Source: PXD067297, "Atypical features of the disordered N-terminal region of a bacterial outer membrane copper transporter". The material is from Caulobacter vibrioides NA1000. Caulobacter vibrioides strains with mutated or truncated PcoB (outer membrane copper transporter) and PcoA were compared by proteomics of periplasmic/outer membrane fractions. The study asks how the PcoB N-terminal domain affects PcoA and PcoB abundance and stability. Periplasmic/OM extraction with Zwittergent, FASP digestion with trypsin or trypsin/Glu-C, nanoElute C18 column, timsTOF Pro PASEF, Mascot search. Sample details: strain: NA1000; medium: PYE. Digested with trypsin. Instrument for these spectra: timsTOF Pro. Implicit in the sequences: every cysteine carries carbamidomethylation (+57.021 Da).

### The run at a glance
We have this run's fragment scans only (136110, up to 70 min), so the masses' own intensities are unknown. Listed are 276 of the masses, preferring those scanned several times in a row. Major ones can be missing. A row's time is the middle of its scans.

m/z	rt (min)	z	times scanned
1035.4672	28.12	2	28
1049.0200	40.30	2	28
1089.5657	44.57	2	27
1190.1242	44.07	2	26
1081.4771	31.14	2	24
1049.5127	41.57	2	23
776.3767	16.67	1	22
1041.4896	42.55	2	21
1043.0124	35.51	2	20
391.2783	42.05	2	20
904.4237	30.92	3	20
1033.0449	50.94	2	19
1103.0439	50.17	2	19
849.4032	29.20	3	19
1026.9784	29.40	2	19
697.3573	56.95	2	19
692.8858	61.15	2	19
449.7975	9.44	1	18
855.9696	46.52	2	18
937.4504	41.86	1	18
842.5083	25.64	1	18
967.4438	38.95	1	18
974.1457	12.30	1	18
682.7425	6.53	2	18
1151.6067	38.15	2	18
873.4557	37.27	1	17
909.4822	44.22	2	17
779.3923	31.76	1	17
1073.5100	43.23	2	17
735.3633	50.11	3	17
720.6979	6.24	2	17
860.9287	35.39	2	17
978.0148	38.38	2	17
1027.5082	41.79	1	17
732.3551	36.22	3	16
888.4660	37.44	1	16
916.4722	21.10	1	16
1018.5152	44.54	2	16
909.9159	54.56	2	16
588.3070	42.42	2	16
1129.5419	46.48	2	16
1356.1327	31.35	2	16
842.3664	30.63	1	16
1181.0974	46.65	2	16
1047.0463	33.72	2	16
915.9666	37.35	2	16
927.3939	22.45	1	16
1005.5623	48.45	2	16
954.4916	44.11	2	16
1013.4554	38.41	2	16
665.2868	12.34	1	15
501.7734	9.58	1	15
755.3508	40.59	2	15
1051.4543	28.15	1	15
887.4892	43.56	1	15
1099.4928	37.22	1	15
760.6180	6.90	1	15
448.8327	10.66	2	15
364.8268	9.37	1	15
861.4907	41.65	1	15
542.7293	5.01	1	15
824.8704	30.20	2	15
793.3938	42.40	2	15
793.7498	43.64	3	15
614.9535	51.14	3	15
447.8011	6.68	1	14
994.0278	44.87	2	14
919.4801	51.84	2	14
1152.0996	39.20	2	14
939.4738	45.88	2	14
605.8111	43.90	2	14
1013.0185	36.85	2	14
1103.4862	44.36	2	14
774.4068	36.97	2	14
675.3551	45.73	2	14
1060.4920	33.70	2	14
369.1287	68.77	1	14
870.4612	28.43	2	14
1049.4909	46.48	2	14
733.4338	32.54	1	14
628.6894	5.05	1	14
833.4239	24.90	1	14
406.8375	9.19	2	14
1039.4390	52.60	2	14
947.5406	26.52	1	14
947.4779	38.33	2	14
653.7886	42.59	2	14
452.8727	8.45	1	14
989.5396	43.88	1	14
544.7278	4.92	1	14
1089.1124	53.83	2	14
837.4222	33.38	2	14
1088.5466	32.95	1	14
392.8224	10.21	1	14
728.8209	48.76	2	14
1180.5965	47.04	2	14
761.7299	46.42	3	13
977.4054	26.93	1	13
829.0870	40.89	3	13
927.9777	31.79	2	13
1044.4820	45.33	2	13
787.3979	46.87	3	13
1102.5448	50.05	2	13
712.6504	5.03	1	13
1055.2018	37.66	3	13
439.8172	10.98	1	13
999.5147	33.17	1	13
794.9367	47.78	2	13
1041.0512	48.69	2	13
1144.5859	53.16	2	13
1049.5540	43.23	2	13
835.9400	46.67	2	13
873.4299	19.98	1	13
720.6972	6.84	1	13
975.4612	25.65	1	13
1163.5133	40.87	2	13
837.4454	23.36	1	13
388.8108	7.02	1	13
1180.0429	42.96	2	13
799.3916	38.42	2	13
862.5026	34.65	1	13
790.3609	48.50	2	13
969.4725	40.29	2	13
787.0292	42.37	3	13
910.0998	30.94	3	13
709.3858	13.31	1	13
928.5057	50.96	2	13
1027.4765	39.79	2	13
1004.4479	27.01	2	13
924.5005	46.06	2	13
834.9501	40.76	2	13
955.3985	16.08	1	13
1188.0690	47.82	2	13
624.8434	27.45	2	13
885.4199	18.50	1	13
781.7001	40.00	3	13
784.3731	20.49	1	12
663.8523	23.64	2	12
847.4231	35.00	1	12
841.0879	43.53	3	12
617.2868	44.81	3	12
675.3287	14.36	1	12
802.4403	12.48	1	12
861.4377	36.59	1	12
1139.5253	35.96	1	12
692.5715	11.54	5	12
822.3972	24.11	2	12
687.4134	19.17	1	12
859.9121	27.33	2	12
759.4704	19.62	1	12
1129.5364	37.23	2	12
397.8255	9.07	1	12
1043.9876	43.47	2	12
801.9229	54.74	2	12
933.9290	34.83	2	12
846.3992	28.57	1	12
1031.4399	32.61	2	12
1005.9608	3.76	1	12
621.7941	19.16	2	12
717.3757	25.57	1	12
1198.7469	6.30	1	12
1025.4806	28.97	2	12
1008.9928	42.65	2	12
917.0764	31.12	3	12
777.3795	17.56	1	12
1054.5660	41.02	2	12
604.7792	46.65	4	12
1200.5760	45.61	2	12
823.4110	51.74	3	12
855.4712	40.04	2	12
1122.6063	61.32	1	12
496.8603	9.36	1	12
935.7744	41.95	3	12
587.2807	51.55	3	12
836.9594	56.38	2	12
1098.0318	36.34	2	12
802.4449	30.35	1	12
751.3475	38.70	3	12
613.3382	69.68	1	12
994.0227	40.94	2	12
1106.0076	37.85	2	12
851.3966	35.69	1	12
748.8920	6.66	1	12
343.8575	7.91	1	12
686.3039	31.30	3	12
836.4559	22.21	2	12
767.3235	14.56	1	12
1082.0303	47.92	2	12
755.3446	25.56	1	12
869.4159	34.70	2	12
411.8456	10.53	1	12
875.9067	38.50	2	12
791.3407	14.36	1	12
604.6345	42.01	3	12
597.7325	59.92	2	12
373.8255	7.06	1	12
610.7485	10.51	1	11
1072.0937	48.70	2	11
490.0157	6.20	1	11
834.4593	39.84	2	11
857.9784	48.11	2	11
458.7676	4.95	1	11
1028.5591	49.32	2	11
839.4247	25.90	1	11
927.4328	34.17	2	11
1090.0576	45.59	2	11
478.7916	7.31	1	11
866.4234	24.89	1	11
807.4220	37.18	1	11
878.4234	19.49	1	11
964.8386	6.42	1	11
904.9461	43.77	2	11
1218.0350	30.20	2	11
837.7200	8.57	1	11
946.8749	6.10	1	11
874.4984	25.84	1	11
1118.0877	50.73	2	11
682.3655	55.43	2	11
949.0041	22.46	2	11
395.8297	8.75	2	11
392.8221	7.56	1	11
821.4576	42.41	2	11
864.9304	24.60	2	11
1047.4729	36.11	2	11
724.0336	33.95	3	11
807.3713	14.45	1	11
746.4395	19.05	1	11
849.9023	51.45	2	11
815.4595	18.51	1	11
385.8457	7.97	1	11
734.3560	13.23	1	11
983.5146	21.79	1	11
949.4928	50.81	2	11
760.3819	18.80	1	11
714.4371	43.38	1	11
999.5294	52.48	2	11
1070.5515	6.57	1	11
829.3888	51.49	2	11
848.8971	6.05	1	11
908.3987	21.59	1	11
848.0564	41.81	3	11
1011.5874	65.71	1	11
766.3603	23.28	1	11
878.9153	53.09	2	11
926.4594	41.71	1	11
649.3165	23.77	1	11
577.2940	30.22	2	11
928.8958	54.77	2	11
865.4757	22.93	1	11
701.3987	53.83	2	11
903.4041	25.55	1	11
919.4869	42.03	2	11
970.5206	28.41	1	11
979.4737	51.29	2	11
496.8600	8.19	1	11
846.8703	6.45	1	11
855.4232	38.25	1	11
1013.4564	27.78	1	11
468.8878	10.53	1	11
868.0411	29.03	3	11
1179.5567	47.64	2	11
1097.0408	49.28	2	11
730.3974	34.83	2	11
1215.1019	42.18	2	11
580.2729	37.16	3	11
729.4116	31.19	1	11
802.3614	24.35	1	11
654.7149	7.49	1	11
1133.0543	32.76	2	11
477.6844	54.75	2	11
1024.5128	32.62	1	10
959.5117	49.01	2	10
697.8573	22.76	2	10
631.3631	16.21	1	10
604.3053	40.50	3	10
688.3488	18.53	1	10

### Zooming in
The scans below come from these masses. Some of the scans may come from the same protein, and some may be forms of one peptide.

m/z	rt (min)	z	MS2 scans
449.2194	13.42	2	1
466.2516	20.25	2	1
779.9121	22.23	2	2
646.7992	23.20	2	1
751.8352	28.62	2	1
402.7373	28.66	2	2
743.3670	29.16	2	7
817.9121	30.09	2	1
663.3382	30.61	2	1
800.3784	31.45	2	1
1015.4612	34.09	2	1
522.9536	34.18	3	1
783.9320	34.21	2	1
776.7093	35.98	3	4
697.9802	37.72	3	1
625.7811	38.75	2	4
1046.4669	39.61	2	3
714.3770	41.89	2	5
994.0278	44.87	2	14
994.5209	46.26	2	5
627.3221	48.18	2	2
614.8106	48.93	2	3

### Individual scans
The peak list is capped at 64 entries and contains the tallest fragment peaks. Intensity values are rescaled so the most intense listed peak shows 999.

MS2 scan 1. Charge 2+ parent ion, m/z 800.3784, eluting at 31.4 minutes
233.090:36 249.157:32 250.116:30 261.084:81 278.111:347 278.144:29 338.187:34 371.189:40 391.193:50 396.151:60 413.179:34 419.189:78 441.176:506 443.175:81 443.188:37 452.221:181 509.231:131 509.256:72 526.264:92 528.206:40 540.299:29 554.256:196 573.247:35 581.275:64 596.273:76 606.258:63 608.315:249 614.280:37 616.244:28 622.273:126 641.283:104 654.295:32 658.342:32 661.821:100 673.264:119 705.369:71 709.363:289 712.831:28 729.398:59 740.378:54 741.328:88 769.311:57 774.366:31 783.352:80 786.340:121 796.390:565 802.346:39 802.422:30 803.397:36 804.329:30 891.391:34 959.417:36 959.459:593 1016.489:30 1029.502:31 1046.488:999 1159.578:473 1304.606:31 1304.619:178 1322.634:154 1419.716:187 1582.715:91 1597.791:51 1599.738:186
ID: YNYLSYSTGVNYR, confident, 99%
Fragment annotation: a2 at 250.116; b2-NH3 at 261.084; b2 at 278.111; y2 at 338.187; a3 at 413.179; b3 at 441.176; y3 at 452.221; a4 at 526.264; b4 at 554.256; y5 at 608.315; b5 at 641.283; y11++ at 661.821; y6 at 709.363; b6-H2O at 786.340; y7 at 796.390; b7 at 891.391; y8 at 959.459; y9 at 1046.488; y10 at 1159.578; y11-H2O at 1304.619; y11 at 1322.634; prec at 1599.738

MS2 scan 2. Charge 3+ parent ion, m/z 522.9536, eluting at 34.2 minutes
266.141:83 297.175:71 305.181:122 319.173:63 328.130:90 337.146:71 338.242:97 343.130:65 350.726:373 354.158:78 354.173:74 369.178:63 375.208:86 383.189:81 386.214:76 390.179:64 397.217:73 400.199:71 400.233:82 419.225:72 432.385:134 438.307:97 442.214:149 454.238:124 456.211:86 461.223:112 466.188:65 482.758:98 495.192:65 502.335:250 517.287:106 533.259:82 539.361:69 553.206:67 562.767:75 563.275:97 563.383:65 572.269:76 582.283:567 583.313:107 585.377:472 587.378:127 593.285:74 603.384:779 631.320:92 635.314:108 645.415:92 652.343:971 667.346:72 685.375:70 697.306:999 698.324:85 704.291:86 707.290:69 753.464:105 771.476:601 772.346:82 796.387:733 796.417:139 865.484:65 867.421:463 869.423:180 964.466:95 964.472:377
ID: KLLFTPAVDYNTGK, confident, 99%
Fragment annotation: y3 at 305.181; b3-NH3 at 338.242; b6++ at 350.726; PAVD internal at 383.189; y7-NH3++ at 390.179; y4 at 419.225; b4 at 502.335; prec-NH3+++ at 517.287; y10++ at 533.259; y5 at 582.283; b5-H2O at 585.377; b5 at 603.384; y6 at 697.306; b7-H2O at 753.464; b7 at 771.476; y7 at 796.387; y8 at 867.421; y9 at 964.472

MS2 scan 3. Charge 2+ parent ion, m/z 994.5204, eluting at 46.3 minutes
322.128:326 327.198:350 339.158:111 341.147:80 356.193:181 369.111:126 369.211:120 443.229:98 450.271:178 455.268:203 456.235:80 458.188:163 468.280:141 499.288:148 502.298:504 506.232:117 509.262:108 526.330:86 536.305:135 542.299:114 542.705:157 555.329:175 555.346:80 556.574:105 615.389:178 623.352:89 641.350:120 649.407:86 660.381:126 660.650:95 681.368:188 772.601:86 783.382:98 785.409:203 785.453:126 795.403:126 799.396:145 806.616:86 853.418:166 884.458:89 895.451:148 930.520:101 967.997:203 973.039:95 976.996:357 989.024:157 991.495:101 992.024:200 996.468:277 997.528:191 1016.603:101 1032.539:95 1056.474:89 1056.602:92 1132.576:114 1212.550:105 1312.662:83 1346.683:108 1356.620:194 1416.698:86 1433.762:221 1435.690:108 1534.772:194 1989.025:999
ID: NIQVVSGSDGTTDVLN(deam)IVR, leaning, 75%
Fragment annotation: b3 at 356.193; b4 at 455.268; y4 at 502.298; y5 at 615.389; b6-H2O at 623.352; b6 at 641.350; b7-NH3 at 681.368; b8 at 785.409; y8 at 930.520; b14-NH3 at 1356.620; y14-H2O at 1416.698

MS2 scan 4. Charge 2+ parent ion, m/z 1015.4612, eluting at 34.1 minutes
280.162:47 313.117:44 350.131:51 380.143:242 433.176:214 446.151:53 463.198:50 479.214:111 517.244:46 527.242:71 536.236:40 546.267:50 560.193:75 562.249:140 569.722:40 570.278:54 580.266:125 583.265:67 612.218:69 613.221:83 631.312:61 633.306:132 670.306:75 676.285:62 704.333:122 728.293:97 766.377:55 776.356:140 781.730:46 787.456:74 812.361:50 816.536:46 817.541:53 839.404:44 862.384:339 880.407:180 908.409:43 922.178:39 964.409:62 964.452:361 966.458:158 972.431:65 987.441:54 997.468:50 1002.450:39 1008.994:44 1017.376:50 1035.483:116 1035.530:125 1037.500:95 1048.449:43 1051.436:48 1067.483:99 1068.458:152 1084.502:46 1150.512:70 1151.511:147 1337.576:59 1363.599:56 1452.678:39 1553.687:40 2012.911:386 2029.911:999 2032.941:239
ID: TYDVTNSVDAPYASINYH, confident, 99%
Fragment annotation: b3 at 380.143; y3 at 433.176; b4 at 479.214; y4 at 546.267; b5-H2O at 562.249; b5 at 580.266; y5 at 633.306; b6-H2O at 676.285; y6 at 704.333; y14++ at 776.356; b8-H2O at 862.384; b8 at 880.407; y8 at 964.452; y9 at 1035.483; b10-H2O at 1048.449; y10 at 1150.512; prec at 2029.911

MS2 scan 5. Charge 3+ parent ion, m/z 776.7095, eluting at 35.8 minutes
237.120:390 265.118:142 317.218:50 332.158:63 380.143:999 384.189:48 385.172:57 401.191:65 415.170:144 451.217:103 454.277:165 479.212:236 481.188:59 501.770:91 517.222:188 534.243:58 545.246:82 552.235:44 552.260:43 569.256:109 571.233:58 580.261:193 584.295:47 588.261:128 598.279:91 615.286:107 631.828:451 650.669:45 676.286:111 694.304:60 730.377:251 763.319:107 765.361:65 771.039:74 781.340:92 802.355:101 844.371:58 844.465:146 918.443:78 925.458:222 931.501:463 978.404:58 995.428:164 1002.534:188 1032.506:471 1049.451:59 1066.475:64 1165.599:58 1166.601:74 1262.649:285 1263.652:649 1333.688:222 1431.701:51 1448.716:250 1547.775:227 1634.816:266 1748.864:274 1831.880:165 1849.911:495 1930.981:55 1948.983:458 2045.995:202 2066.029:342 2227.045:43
Against scan 4, the neutral mass is about 298.20 Da heavier. The peaks in common include that scan's b3, b4 and b5. Moved by the same mass: scan 4's y4 to 844.465 (y7 here), y5 to 931.501 (y8 here), y6 to 1002.534 (y9 here), y8 to 1262.649 (y11 here), y9 to 1333.688 (y12 here).
ID: TYDVTNSVDAPYASINYHIGK, confident, 99%
Fragment annotation: a2 at 237.120; b2 at 265.118; y3 at 317.218; APY internal at 332.158; b3 at 380.143; NYH internal at 415.170; a4 at 451.217; y4 at 454.277; b4 at 479.212; y9++ at 501.770; b5 at 580.261; y11++ at 631.828; b6-H2O at 676.286; b6 at 694.304; b7-H2O at 763.319; prec-NH3+++ at 771.039; b7 at 781.340; y7 at 844.465; y17++ at 925.458; y8 at 931.501; b9-NH3 at 978.404; b9 at 995.428; y9 at 1002.534; y19++ at 1032.506; b10-NH3 at 1049.451; b10 at 1066.475; y10 at 1165.599; y10 iso1 at 1166.601; y11 at 1262.649; y12 at 1333.688; y13-NH3 at 1431.701; y13 at 1448.716; y14 at 1547.775; y15 at 1634.816; y16 at 1748.864; y17-H2O at 1831.880; y17 at 1849.911; y18-H2O at 1930.981; y18 at 1948.983; y19-H2O at 2045.995; y20 at 2227.045

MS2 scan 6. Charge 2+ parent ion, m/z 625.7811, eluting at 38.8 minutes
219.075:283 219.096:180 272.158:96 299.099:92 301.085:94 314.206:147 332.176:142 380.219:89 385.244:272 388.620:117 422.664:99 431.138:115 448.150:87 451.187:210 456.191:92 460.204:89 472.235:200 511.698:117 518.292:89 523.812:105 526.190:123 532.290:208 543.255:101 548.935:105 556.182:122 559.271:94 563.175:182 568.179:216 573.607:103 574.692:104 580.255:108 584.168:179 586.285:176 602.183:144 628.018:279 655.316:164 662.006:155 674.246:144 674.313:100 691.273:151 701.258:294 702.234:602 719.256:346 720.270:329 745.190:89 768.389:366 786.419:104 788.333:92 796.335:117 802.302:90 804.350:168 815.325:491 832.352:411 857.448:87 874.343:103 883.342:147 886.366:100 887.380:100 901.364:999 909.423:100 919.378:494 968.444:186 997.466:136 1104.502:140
ID: DMNSDGVISLAE, confident, 99%
Fragment annotation: a2 at 219.075; y2 at 219.096; SLA internal at 272.158; ISL internal at 314.206; y3 at 332.176; ISLA internal at 385.244; b4 at 448.150; y5 at 532.290; b5 at 563.175; b6-H2O at 602.183; b7-H2O at 701.258; b7-NH3 at 702.234; b7 at 719.256; a8 at 804.350; b8-NH3 at 815.325; b8 at 832.352; b9-H2O at 901.364; b9 at 919.378

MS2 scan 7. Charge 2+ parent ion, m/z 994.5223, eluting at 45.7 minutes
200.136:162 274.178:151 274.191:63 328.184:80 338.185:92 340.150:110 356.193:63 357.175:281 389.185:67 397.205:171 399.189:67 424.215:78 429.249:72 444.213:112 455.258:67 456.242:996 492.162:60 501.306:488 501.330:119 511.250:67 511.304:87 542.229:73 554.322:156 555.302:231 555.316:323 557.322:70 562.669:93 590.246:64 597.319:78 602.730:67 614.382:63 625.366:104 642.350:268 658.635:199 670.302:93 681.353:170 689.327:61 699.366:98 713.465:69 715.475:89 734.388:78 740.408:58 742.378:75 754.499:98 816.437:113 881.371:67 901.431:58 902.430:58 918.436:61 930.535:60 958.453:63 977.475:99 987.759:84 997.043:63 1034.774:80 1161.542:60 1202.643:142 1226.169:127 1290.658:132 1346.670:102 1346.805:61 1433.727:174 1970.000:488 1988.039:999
ID: N(deam)IQVVSGSDGTTDVLNIVR, fairly confident, 85% / NIQ(deam)VVSGSDGTTDVLNIVR, doubtful, 15%
Localization is not certain.
Fragment annotation, assuming the first: y2 at 274.191; b3-NH3 at 340.150; b3 at 357.175; b4 at 456.242; y4 at 501.306; b5 at 555.316; b6 at 642.350; b7-H2O at 681.353; b7 at 699.366; y6 at 713.465; y16++ at 816.437; b9 at 901.431; b9 iso1 at 902.430; b10 at 958.453; y11 at 1202.643; y13 at 1346.670; y14 at 1433.727; prec at 1988.039

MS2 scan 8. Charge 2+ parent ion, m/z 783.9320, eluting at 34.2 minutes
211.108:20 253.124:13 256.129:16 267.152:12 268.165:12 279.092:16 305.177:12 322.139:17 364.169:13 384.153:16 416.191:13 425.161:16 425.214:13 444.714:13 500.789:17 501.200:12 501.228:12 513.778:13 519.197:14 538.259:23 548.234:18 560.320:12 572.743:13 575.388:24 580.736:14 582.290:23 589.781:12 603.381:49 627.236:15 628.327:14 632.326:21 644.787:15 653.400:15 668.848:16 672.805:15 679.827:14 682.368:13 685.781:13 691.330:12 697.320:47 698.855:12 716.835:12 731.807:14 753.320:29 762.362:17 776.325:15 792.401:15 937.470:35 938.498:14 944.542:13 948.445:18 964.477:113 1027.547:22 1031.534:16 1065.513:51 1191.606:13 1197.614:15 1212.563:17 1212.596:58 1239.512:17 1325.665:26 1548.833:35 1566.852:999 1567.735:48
The same neutral mass as scan 2, in a different charge state and at about the same time. Shared peaks include that scan's b5, y3, y5, y6 and y9.
ID: KLLFTPAVDYNTGK, confident, 99%
Fragment annotation: y3 at 305.177; y8-H2O++ at 425.214; y5 at 582.290; b5 at 603.381; b12++ at 682.368; y6 at 697.320; y9 at 964.477; y10 at 1065.513; y11 at 1212.596; y12 at 1325.665; prec at 1566.852

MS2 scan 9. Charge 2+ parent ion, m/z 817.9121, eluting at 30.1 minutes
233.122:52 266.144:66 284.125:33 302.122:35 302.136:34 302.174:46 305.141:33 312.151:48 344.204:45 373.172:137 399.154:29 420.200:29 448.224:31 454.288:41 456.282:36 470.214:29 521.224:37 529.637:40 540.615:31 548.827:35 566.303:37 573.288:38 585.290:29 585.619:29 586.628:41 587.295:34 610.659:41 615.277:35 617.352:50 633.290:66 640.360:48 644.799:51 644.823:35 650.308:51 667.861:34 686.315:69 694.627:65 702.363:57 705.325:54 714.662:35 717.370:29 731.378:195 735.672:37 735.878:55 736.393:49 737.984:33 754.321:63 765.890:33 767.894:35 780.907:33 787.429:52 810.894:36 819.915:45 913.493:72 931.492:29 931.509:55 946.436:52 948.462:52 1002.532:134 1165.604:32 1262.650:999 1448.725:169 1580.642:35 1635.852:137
ID: SVDAPYASINYHIGK, tentative, 50% / SVDAPYASLNYHIGK, tentative, 50%
These differ only by I and L, which have the same mass.
Fragment annotation, assuming the first: b3-H2O at 284.125; b3 at 302.136; b4 at 373.172; b6-H2O at 615.277; y5 at 617.352; b6 at 633.290; b7-H2O at 686.315; y6 at 731.378; y14-NH3++ at 765.890; y8-H2O at 913.493; y8 at 931.492; y9 at 1002.532; y10 at 1165.604; y11 at 1262.650; y13 at 1448.725

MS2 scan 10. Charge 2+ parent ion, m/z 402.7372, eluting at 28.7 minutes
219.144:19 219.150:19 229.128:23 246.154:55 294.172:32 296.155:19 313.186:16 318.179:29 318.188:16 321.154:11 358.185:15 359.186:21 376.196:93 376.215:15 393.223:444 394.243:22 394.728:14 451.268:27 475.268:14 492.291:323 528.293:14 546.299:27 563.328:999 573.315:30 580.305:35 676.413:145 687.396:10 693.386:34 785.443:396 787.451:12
ID: QLAVFAR, confident, 99%
Fragment annotation: y2-NH3 at 229.128; y2 at 246.154; b3 at 313.186; AVF internal at 318.179; y3-NH3 at 376.196; y3 at 393.223; b4-H2O at 394.243; y4-NH3 at 475.268; y4 at 492.291; y5-NH3 at 546.299; y5 at 563.328; y6 at 676.413

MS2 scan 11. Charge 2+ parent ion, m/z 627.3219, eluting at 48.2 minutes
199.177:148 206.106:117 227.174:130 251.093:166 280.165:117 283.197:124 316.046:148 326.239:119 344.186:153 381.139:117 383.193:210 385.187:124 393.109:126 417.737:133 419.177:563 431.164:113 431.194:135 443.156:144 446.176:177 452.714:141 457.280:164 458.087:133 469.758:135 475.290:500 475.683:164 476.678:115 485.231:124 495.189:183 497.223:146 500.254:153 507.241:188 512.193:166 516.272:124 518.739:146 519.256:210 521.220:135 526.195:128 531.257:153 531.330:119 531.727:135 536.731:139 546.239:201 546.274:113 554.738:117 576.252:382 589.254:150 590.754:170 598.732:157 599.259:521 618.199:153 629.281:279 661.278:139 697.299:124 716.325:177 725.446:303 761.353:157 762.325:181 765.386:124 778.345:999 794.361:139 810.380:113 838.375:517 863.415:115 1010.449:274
ID: LLFTPAVDYNT, tentative, 60%
Fragment annotation: a2 at 199.177; b2 at 227.174; b4-H2O at 457.280; b4 at 475.290; y4 at 512.193; y7-H2O at 761.353; y7-NH3 at 762.325; y9-NH3 at 1010.449

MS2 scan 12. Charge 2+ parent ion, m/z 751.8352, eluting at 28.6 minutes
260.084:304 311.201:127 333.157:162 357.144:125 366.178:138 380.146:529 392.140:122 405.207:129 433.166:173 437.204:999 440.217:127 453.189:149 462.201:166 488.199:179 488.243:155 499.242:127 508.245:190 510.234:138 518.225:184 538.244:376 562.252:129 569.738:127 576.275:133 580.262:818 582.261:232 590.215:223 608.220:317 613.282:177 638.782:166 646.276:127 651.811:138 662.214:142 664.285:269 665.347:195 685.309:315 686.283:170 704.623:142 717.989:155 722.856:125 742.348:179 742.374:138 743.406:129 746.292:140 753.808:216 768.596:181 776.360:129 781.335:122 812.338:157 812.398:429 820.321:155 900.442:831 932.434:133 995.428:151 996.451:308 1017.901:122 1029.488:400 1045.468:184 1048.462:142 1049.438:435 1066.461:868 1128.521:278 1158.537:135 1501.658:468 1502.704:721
Compared with scan 4, this peptide measures about 527.25 Da lighter. Recurring here: that scan's b3 and b5. Moved by the same mass: scan 4's y8 to 437.204 (y4 here).
ID: TYDVTNSVDAPYAS, fairly confident, 85%
Fragment annotation: b3 at 380.146; y4 at 437.204; y5 at 508.245; b5-H2O at 562.252; b5 at 580.262; b7 at 781.335; b9 at 995.428; b10-H2O at 1048.462; b10-NH3 at 1049.438; b10 at 1066.461

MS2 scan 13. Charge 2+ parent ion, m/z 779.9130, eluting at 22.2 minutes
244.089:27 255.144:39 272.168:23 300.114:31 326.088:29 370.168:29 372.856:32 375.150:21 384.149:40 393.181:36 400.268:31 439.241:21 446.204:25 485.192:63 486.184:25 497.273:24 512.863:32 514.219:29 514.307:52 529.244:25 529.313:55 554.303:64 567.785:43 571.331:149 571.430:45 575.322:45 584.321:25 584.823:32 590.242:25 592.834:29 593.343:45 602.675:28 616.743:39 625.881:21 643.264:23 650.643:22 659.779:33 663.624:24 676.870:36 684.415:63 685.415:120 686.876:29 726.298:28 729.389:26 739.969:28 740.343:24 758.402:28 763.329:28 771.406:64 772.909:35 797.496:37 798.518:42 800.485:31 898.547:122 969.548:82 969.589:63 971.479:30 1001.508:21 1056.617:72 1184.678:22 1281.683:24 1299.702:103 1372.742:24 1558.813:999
ID: TSADQSATLIGNKPR, confident, 99%
Fragment annotation: y2-NH3 at 255.144; y2 at 272.168; b4 at 375.150; y3 at 400.268; b5-H2O at 485.192; b5-NH3 at 486.184; y4 at 514.307; y5-NH3 at 554.303; y5 at 571.331; y11-NH3++ at 584.321; y11-NH3++ iso1 at 584.823; b6 at 590.242; y11++ at 592.834; b7-H2O at 643.264; y13-H2O++ at 676.870; y6 at 684.415; y14++ at 729.389; prec-NH3++ at 771.406; y7 at 797.496; y8 at 898.547; y9 at 969.589; b10-NH3 at 971.479; y10 at 1056.617; y11 at 1184.678; y12-H2O at 1281.683; y12 at 1299.702; prec at 1558.813

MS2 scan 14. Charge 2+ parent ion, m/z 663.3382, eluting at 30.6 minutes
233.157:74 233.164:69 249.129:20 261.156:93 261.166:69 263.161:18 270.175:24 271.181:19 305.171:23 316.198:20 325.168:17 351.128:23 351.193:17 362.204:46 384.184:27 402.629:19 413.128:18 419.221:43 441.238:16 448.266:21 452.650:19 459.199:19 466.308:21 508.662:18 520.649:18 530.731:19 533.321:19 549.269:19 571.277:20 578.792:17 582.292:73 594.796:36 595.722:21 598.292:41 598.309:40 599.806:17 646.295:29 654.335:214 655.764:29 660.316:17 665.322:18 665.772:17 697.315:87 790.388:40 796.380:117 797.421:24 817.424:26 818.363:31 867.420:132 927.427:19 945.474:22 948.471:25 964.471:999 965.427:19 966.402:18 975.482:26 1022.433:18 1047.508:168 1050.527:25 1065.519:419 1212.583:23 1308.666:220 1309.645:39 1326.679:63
Against scan 2, this peptide measures about 241.18 Da lighter. The peaks in common include that scan's y4, y5, y6, y7, y8 and y9. Moved by the same mass: scan 2's b4 to 261.156 (b2 here), b5 to 362.204 (b3 here).
ID: LFTPAVDYNTGK, confident, 99%
Fragment annotation: a2 at 233.164; b2 at 261.156; b3 at 362.204; y4 at 419.221; y5 at 582.292; y11-NH3++ at 598.292; prec-H2O++ at 654.335; y6 at 697.315; y7 at 796.380; y8 at 867.420; y9 at 964.471; y10-H2O at 1047.508; y10 at 1065.519; y11 at 1212.583

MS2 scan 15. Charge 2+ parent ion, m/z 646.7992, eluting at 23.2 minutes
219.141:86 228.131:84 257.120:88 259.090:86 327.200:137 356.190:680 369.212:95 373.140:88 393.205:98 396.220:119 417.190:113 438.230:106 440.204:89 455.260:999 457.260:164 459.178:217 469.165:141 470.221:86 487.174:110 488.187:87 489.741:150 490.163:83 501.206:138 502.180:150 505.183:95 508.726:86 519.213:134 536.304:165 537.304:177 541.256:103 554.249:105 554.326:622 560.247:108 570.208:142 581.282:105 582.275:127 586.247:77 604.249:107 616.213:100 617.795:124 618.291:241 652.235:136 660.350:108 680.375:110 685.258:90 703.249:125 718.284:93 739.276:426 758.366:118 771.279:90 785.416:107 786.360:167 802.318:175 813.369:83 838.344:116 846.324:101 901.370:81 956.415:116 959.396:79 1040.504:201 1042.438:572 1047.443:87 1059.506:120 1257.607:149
ID: NIQVVSGSDGTTD, confident, 99%
Fragment annotation: b2 at 228.131; QVV internal at 327.200; b3 at 356.190; b4-NH3 at 438.230; b4 at 455.260; b5-NH3 at 537.304; b5 at 554.326; y7 at 652.235; b7-H2O at 680.375; y8 at 739.276; b8 at 785.416; y9 at 838.344; b11-H2O at 1040.504; y11-H2O at 1047.443

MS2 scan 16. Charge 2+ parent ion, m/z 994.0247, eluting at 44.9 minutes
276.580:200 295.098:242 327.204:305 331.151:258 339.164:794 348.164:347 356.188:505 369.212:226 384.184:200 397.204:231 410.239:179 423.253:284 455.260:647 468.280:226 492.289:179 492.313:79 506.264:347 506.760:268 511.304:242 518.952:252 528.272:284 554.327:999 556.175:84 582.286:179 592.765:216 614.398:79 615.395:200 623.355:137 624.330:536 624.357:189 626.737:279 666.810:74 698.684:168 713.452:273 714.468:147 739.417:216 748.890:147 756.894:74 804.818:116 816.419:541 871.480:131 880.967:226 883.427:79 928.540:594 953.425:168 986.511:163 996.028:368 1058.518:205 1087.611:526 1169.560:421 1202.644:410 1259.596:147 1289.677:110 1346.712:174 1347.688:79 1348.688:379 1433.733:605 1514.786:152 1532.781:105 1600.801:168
Against scan 7, the neutral mass is about 1.00 Da lighter. The peaks in common include that scan's y11, y14 and y16++. Moved by the same mass: scan 7's b3 to 356.188, b5 to 554.327.
ID: NIQVVSGSDGTTDVLNIVR, confident, 99%
Fragment annotation: QVV internal at 327.204; b3-NH3 at 339.164; b3 at 356.188; b4 at 455.260; b5 at 554.327; y5 at 614.398; b6-H2O at 623.355; b6-NH3 at 624.330; y16++ at 816.419; b9-NH3 at 883.427; b11 at 1058.518; y10 at 1087.611; y11 at 1202.644; y12 at 1289.677; y13 at 1346.712; y14 at 1433.733; y15-H2O at 1514.786; y15 at 1532.781; b16 at 1600.801

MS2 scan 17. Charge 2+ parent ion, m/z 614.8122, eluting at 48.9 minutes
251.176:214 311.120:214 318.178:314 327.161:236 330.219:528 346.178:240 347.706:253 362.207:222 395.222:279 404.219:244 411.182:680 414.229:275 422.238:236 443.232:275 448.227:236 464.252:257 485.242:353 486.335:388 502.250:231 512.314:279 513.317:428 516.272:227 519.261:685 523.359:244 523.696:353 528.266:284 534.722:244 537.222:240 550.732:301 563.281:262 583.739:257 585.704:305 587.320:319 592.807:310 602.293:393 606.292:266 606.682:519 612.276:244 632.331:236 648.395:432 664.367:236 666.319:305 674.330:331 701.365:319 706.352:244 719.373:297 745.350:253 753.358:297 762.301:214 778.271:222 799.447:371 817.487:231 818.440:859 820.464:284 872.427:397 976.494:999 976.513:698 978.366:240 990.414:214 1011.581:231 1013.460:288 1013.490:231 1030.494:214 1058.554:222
ID: ISGVTFNVTGFS, leaning, 75%
Fragment annotation: y4 at 411.182; b6-H2O at 587.320; prec-NH3++ at 606.292; b7-H2O at 701.365; b7 at 719.373; y7-H2O at 753.358; b8 at 818.440; y8 at 872.427; b10 at 976.513

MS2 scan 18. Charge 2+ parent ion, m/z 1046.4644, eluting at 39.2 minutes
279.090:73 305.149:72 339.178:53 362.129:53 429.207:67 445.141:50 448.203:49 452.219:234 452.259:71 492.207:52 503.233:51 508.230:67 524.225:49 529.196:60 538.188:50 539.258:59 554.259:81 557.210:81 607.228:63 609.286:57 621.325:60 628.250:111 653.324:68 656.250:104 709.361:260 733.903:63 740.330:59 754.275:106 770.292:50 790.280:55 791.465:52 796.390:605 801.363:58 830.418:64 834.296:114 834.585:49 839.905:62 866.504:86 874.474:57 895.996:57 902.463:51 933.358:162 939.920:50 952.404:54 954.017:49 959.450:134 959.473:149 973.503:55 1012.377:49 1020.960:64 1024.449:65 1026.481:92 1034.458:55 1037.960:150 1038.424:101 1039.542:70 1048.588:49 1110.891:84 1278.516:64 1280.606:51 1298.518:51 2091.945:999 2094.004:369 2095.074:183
Compared with scan 1, this peptide measures about 492.17 Da heavier. The peaks in common include that scan's y3, y6, y7 and y8. Shifted by that mass: scan 1's b2 to 770.292 (b6 here), b3 to 933.358 (b7 here).
ID: VDYDYNYLSYSTGVNYR, fairly confident, 90%
Fragment annotation: y3 at 452.219; YNYL internal at 554.259; b5 at 656.250; y6 at 709.361; b6 at 770.292; y7 at 796.390; b7 at 933.358; y8 at 959.450; prec-NH3++ at 1037.960; b10-H2O at 1278.516

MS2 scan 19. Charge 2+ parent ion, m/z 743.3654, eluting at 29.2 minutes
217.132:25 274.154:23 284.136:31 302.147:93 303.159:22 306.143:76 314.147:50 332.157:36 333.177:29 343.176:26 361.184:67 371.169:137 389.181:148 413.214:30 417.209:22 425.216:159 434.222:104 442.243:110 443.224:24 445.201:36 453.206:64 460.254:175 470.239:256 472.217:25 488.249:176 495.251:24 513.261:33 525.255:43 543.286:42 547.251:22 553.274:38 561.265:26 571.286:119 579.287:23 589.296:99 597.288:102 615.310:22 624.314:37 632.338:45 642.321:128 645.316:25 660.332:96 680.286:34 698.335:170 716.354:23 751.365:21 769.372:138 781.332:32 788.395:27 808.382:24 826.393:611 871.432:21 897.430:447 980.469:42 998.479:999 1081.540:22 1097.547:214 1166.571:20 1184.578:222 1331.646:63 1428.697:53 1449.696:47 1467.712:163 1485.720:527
ID: GPFSVTAGATYTDAK, confident, 99%
Fragment annotation: a3 at 274.154; b3-H2O at 284.136; b3 at 302.147; PFS internal at 332.157; y3 at 333.177; a4 at 361.184; b4-H2O at 371.169; b4 at 389.181; y4 at 434.222; a5 at 460.254; b5-H2O at 470.239; b5 at 488.249; b6-H2O at 571.286; b6 at 589.296; y5 at 597.288; a7 at 632.338; b7-H2O at 642.321; b7 at 660.332; y6 at 698.335; y7-H2O at 751.365; y7 at 769.372; b9 at 788.395; y8-H2O at 808.382; y8 at 826.393; b10-H2O at 871.432; y9 at 897.430; y10-H2O at 980.469; y10 at 998.479; y11 at 1097.547; y12-H2O at 1166.571; y12 at 1184.578; y13 at 1331.646; y14 at 1428.697; prec at 1485.720

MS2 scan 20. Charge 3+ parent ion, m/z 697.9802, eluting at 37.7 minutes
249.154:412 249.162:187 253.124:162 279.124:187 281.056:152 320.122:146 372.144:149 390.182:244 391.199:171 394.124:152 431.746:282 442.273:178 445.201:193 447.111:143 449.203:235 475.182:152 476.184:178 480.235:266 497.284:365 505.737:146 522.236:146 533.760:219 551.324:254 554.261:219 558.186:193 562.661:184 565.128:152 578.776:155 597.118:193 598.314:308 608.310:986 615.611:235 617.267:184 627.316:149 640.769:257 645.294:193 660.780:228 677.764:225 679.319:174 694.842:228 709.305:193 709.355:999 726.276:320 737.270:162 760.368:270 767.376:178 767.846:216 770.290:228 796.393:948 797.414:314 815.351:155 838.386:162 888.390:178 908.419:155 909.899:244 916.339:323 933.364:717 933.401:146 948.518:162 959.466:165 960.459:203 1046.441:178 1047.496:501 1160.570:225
Same neutral mass as scan 18, at another charge. Recurring here: that scan's b6, b7, y6, y7 and y8.
ID: VDYDYNYLSYSTGVNYR, fairly confident, 90%
Fragment annotation: y7-NH3++ at 390.182; DYD internal at 394.124; b4-H2O at 475.182; y8++ at 480.235; YNYL internal at 554.261; y5 at 608.310; y6 at 709.355; b6 at 770.290; y7 at 796.393; b7-NH3 at 916.339; b7 at 933.364; y8 at 959.466; b8 at 1046.441

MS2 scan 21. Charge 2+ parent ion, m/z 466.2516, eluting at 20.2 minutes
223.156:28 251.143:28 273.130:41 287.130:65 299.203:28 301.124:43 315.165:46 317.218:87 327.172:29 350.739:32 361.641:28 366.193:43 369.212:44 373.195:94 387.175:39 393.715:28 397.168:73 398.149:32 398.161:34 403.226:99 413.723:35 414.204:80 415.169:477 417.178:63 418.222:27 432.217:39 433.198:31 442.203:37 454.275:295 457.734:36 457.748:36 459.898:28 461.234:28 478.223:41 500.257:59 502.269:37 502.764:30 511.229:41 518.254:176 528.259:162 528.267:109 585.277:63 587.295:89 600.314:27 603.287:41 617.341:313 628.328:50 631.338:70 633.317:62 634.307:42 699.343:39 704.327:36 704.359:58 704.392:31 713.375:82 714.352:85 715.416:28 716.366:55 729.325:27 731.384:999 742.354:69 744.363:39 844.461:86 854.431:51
ID: SINYHIGK, tentative, 50% / SLNYHIGK, tentative, 50%
These differ only by I and L, which have the same mass.
Fragment annotation, assuming the first: b3 at 315.165; y3 at 317.218; y6++ at 366.193; NYH internal at 415.169; y4 at 454.275; prec-NH3++ at 457.734; b4 at 478.223; y5-NH3 at 600.314; y5 at 617.341; y6-NH3 at 714.352; y6 at 731.384; y7 at 844.461

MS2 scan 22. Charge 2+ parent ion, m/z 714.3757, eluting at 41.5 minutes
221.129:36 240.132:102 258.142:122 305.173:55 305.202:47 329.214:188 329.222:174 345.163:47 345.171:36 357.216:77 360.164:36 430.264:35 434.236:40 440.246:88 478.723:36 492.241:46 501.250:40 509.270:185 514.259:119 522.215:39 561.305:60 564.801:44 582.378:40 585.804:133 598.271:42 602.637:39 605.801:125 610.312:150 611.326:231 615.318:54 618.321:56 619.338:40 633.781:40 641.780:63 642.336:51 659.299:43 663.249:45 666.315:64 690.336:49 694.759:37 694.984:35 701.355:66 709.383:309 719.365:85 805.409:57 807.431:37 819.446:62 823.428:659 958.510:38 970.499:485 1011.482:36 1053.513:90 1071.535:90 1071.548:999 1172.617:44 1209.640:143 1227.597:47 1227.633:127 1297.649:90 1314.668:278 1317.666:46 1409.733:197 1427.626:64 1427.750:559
ID: ISGVTFNVTGFSAK, confident, 99%
Fragment annotation: b3-H2O at 240.132; b3 at 258.142; b4 at 357.216; y4-H2O at 434.236; b5-H2O at 440.246; y5-NH3 at 492.241; y5 at 509.270; y11++ at 585.804; y12-NH3++ at 605.801; y6 at 610.312; b7-H2O at 701.355; y7 at 709.383; b7 at 719.365; y8-H2O at 805.409; y8 at 823.428; b10-H2O at 958.510; y9 at 970.499; y10 at 1071.548; y12-H2O at 1209.640; y12 at 1227.633; y13-NH3 at 1297.649; y13 at 1314.668; prec at 1427.750

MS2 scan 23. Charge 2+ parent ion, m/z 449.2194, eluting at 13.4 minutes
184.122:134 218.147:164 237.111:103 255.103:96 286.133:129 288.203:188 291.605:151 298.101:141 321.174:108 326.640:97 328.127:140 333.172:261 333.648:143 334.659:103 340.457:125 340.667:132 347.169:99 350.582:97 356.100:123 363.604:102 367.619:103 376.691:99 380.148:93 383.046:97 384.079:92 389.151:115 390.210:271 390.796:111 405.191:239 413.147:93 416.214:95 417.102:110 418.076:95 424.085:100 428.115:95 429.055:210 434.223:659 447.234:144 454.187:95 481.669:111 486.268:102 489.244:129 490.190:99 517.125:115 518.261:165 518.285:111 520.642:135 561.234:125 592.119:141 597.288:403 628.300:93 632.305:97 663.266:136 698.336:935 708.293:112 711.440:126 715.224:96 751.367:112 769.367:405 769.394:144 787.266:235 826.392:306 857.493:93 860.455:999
Compared with scan 19, this peptide measures about 588.29 Da lighter. Recurring here: scan 19's y3, y4, y5, y6, y7 and y8.
ID: AGATYTDAK, confident, 99%
Fragment annotation: y2 at 218.147; y3 at 333.172; y6-H2O++ at 340.667; y8-NH3++ at 405.191; y4-H2O at 416.214; y4 at 434.223; y5 at 597.288; y6 at 698.336; y7-H2O at 751.367; y7 at 769.367; y8 at 826.392

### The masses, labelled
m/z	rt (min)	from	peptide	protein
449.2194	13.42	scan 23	AGATYTDAK	TonB-dependent receptor (A0A0H3CB68)
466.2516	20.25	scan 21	SINYHIGK (I or L uncertain)	TonB-dependent receptor (A0A0H3CB68)
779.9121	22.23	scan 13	TSADQSATLIGNKPR	TonB-dependent receptor (A0A0H3CB68)
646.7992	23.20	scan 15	NIQVVSGSDGTTD	TonB-dependent receptor (A0A0H3CB68)
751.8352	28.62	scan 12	TYDVTNSVDAPYAS	TonB-dependent receptor (A0A0H3CB68)
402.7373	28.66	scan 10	QLAVFAR	TonB-dependent receptor (A0A0H3CB68)
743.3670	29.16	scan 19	GPFSVTAGATYTDAK	TonB-dependent receptor (A0A0H3CB68)
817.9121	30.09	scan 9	SVDAPYASINYHIGK (I or L uncertain)	TonB-dependent receptor (A0A0H3CB68)
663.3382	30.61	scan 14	LFTPAVDYNTGK	TonB-dependent receptor (A0A0H3CB68)
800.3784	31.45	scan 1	YNYLSYSTGVNYR	TonB-dependent receptor (A0A0H3CB68)
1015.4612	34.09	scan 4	TYDVTNSVDAPYASINYH	TonB-dependent receptor (A0A0H3CB68)
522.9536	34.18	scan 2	KLLFTPAVDYNTGK	TonB-dependent receptor (A0A0H3CB68)
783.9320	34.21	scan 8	KLLFTPAVDYNTGK	TonB-dependent receptor (A0A0H3CB68)
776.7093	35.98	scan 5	TYDVTNSVDAPYASINYHIGK	TonB-dependent receptor (A0A0H3CB68)
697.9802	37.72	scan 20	VDYDYNYLSYSTGVNYR	TonB-dependent receptor (A0A0H3CB68)
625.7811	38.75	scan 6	DMNSDGVISLAE	TonB-dependent receptor (A0A0H3CB68)
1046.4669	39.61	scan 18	VDYDYNYLSYSTGVNYR	TonB-dependent receptor (A0A0H3CB68)
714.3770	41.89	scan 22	ISGVTFNVTGFSAK	TonB-dependent receptor (A0A0H3CB68)
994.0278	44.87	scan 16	NIQVVSGSDGTTDVLNIVR	TonB-dependent receptor (A0A0H3CB68)
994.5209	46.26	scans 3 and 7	N(deam)IQVVSGSDGTTDVLNIVR (site uncertain)	TonB-dependent receptor (A0A0H3CB68)
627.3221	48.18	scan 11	LLFTPAVDYNT (uncertain)	TonB-dependent receptor (A0A0H3CB68), if the peptide is right
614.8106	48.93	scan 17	ISGVTFNVTGFS (uncertain)	TonB-dependent receptor (A0A0H3CB68), if the peptide is right

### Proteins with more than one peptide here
- Scans 1, 2, 4, 5, 6, 7, 8, 9, 10, 12, 13, 14, 15, 16, 18, 19, 20, 21, 22 and 23: 17 peptides of TonB-dependent receptor (CCNA_03248, A0A0H3CB68). These scans cover residues 499-519, 553-564, 578-594, 598-604, 615-628, 650-663, 668-686, 702-716 and 718-732 of its 837 residues. Scans 3, 11 and 17 may belong here too.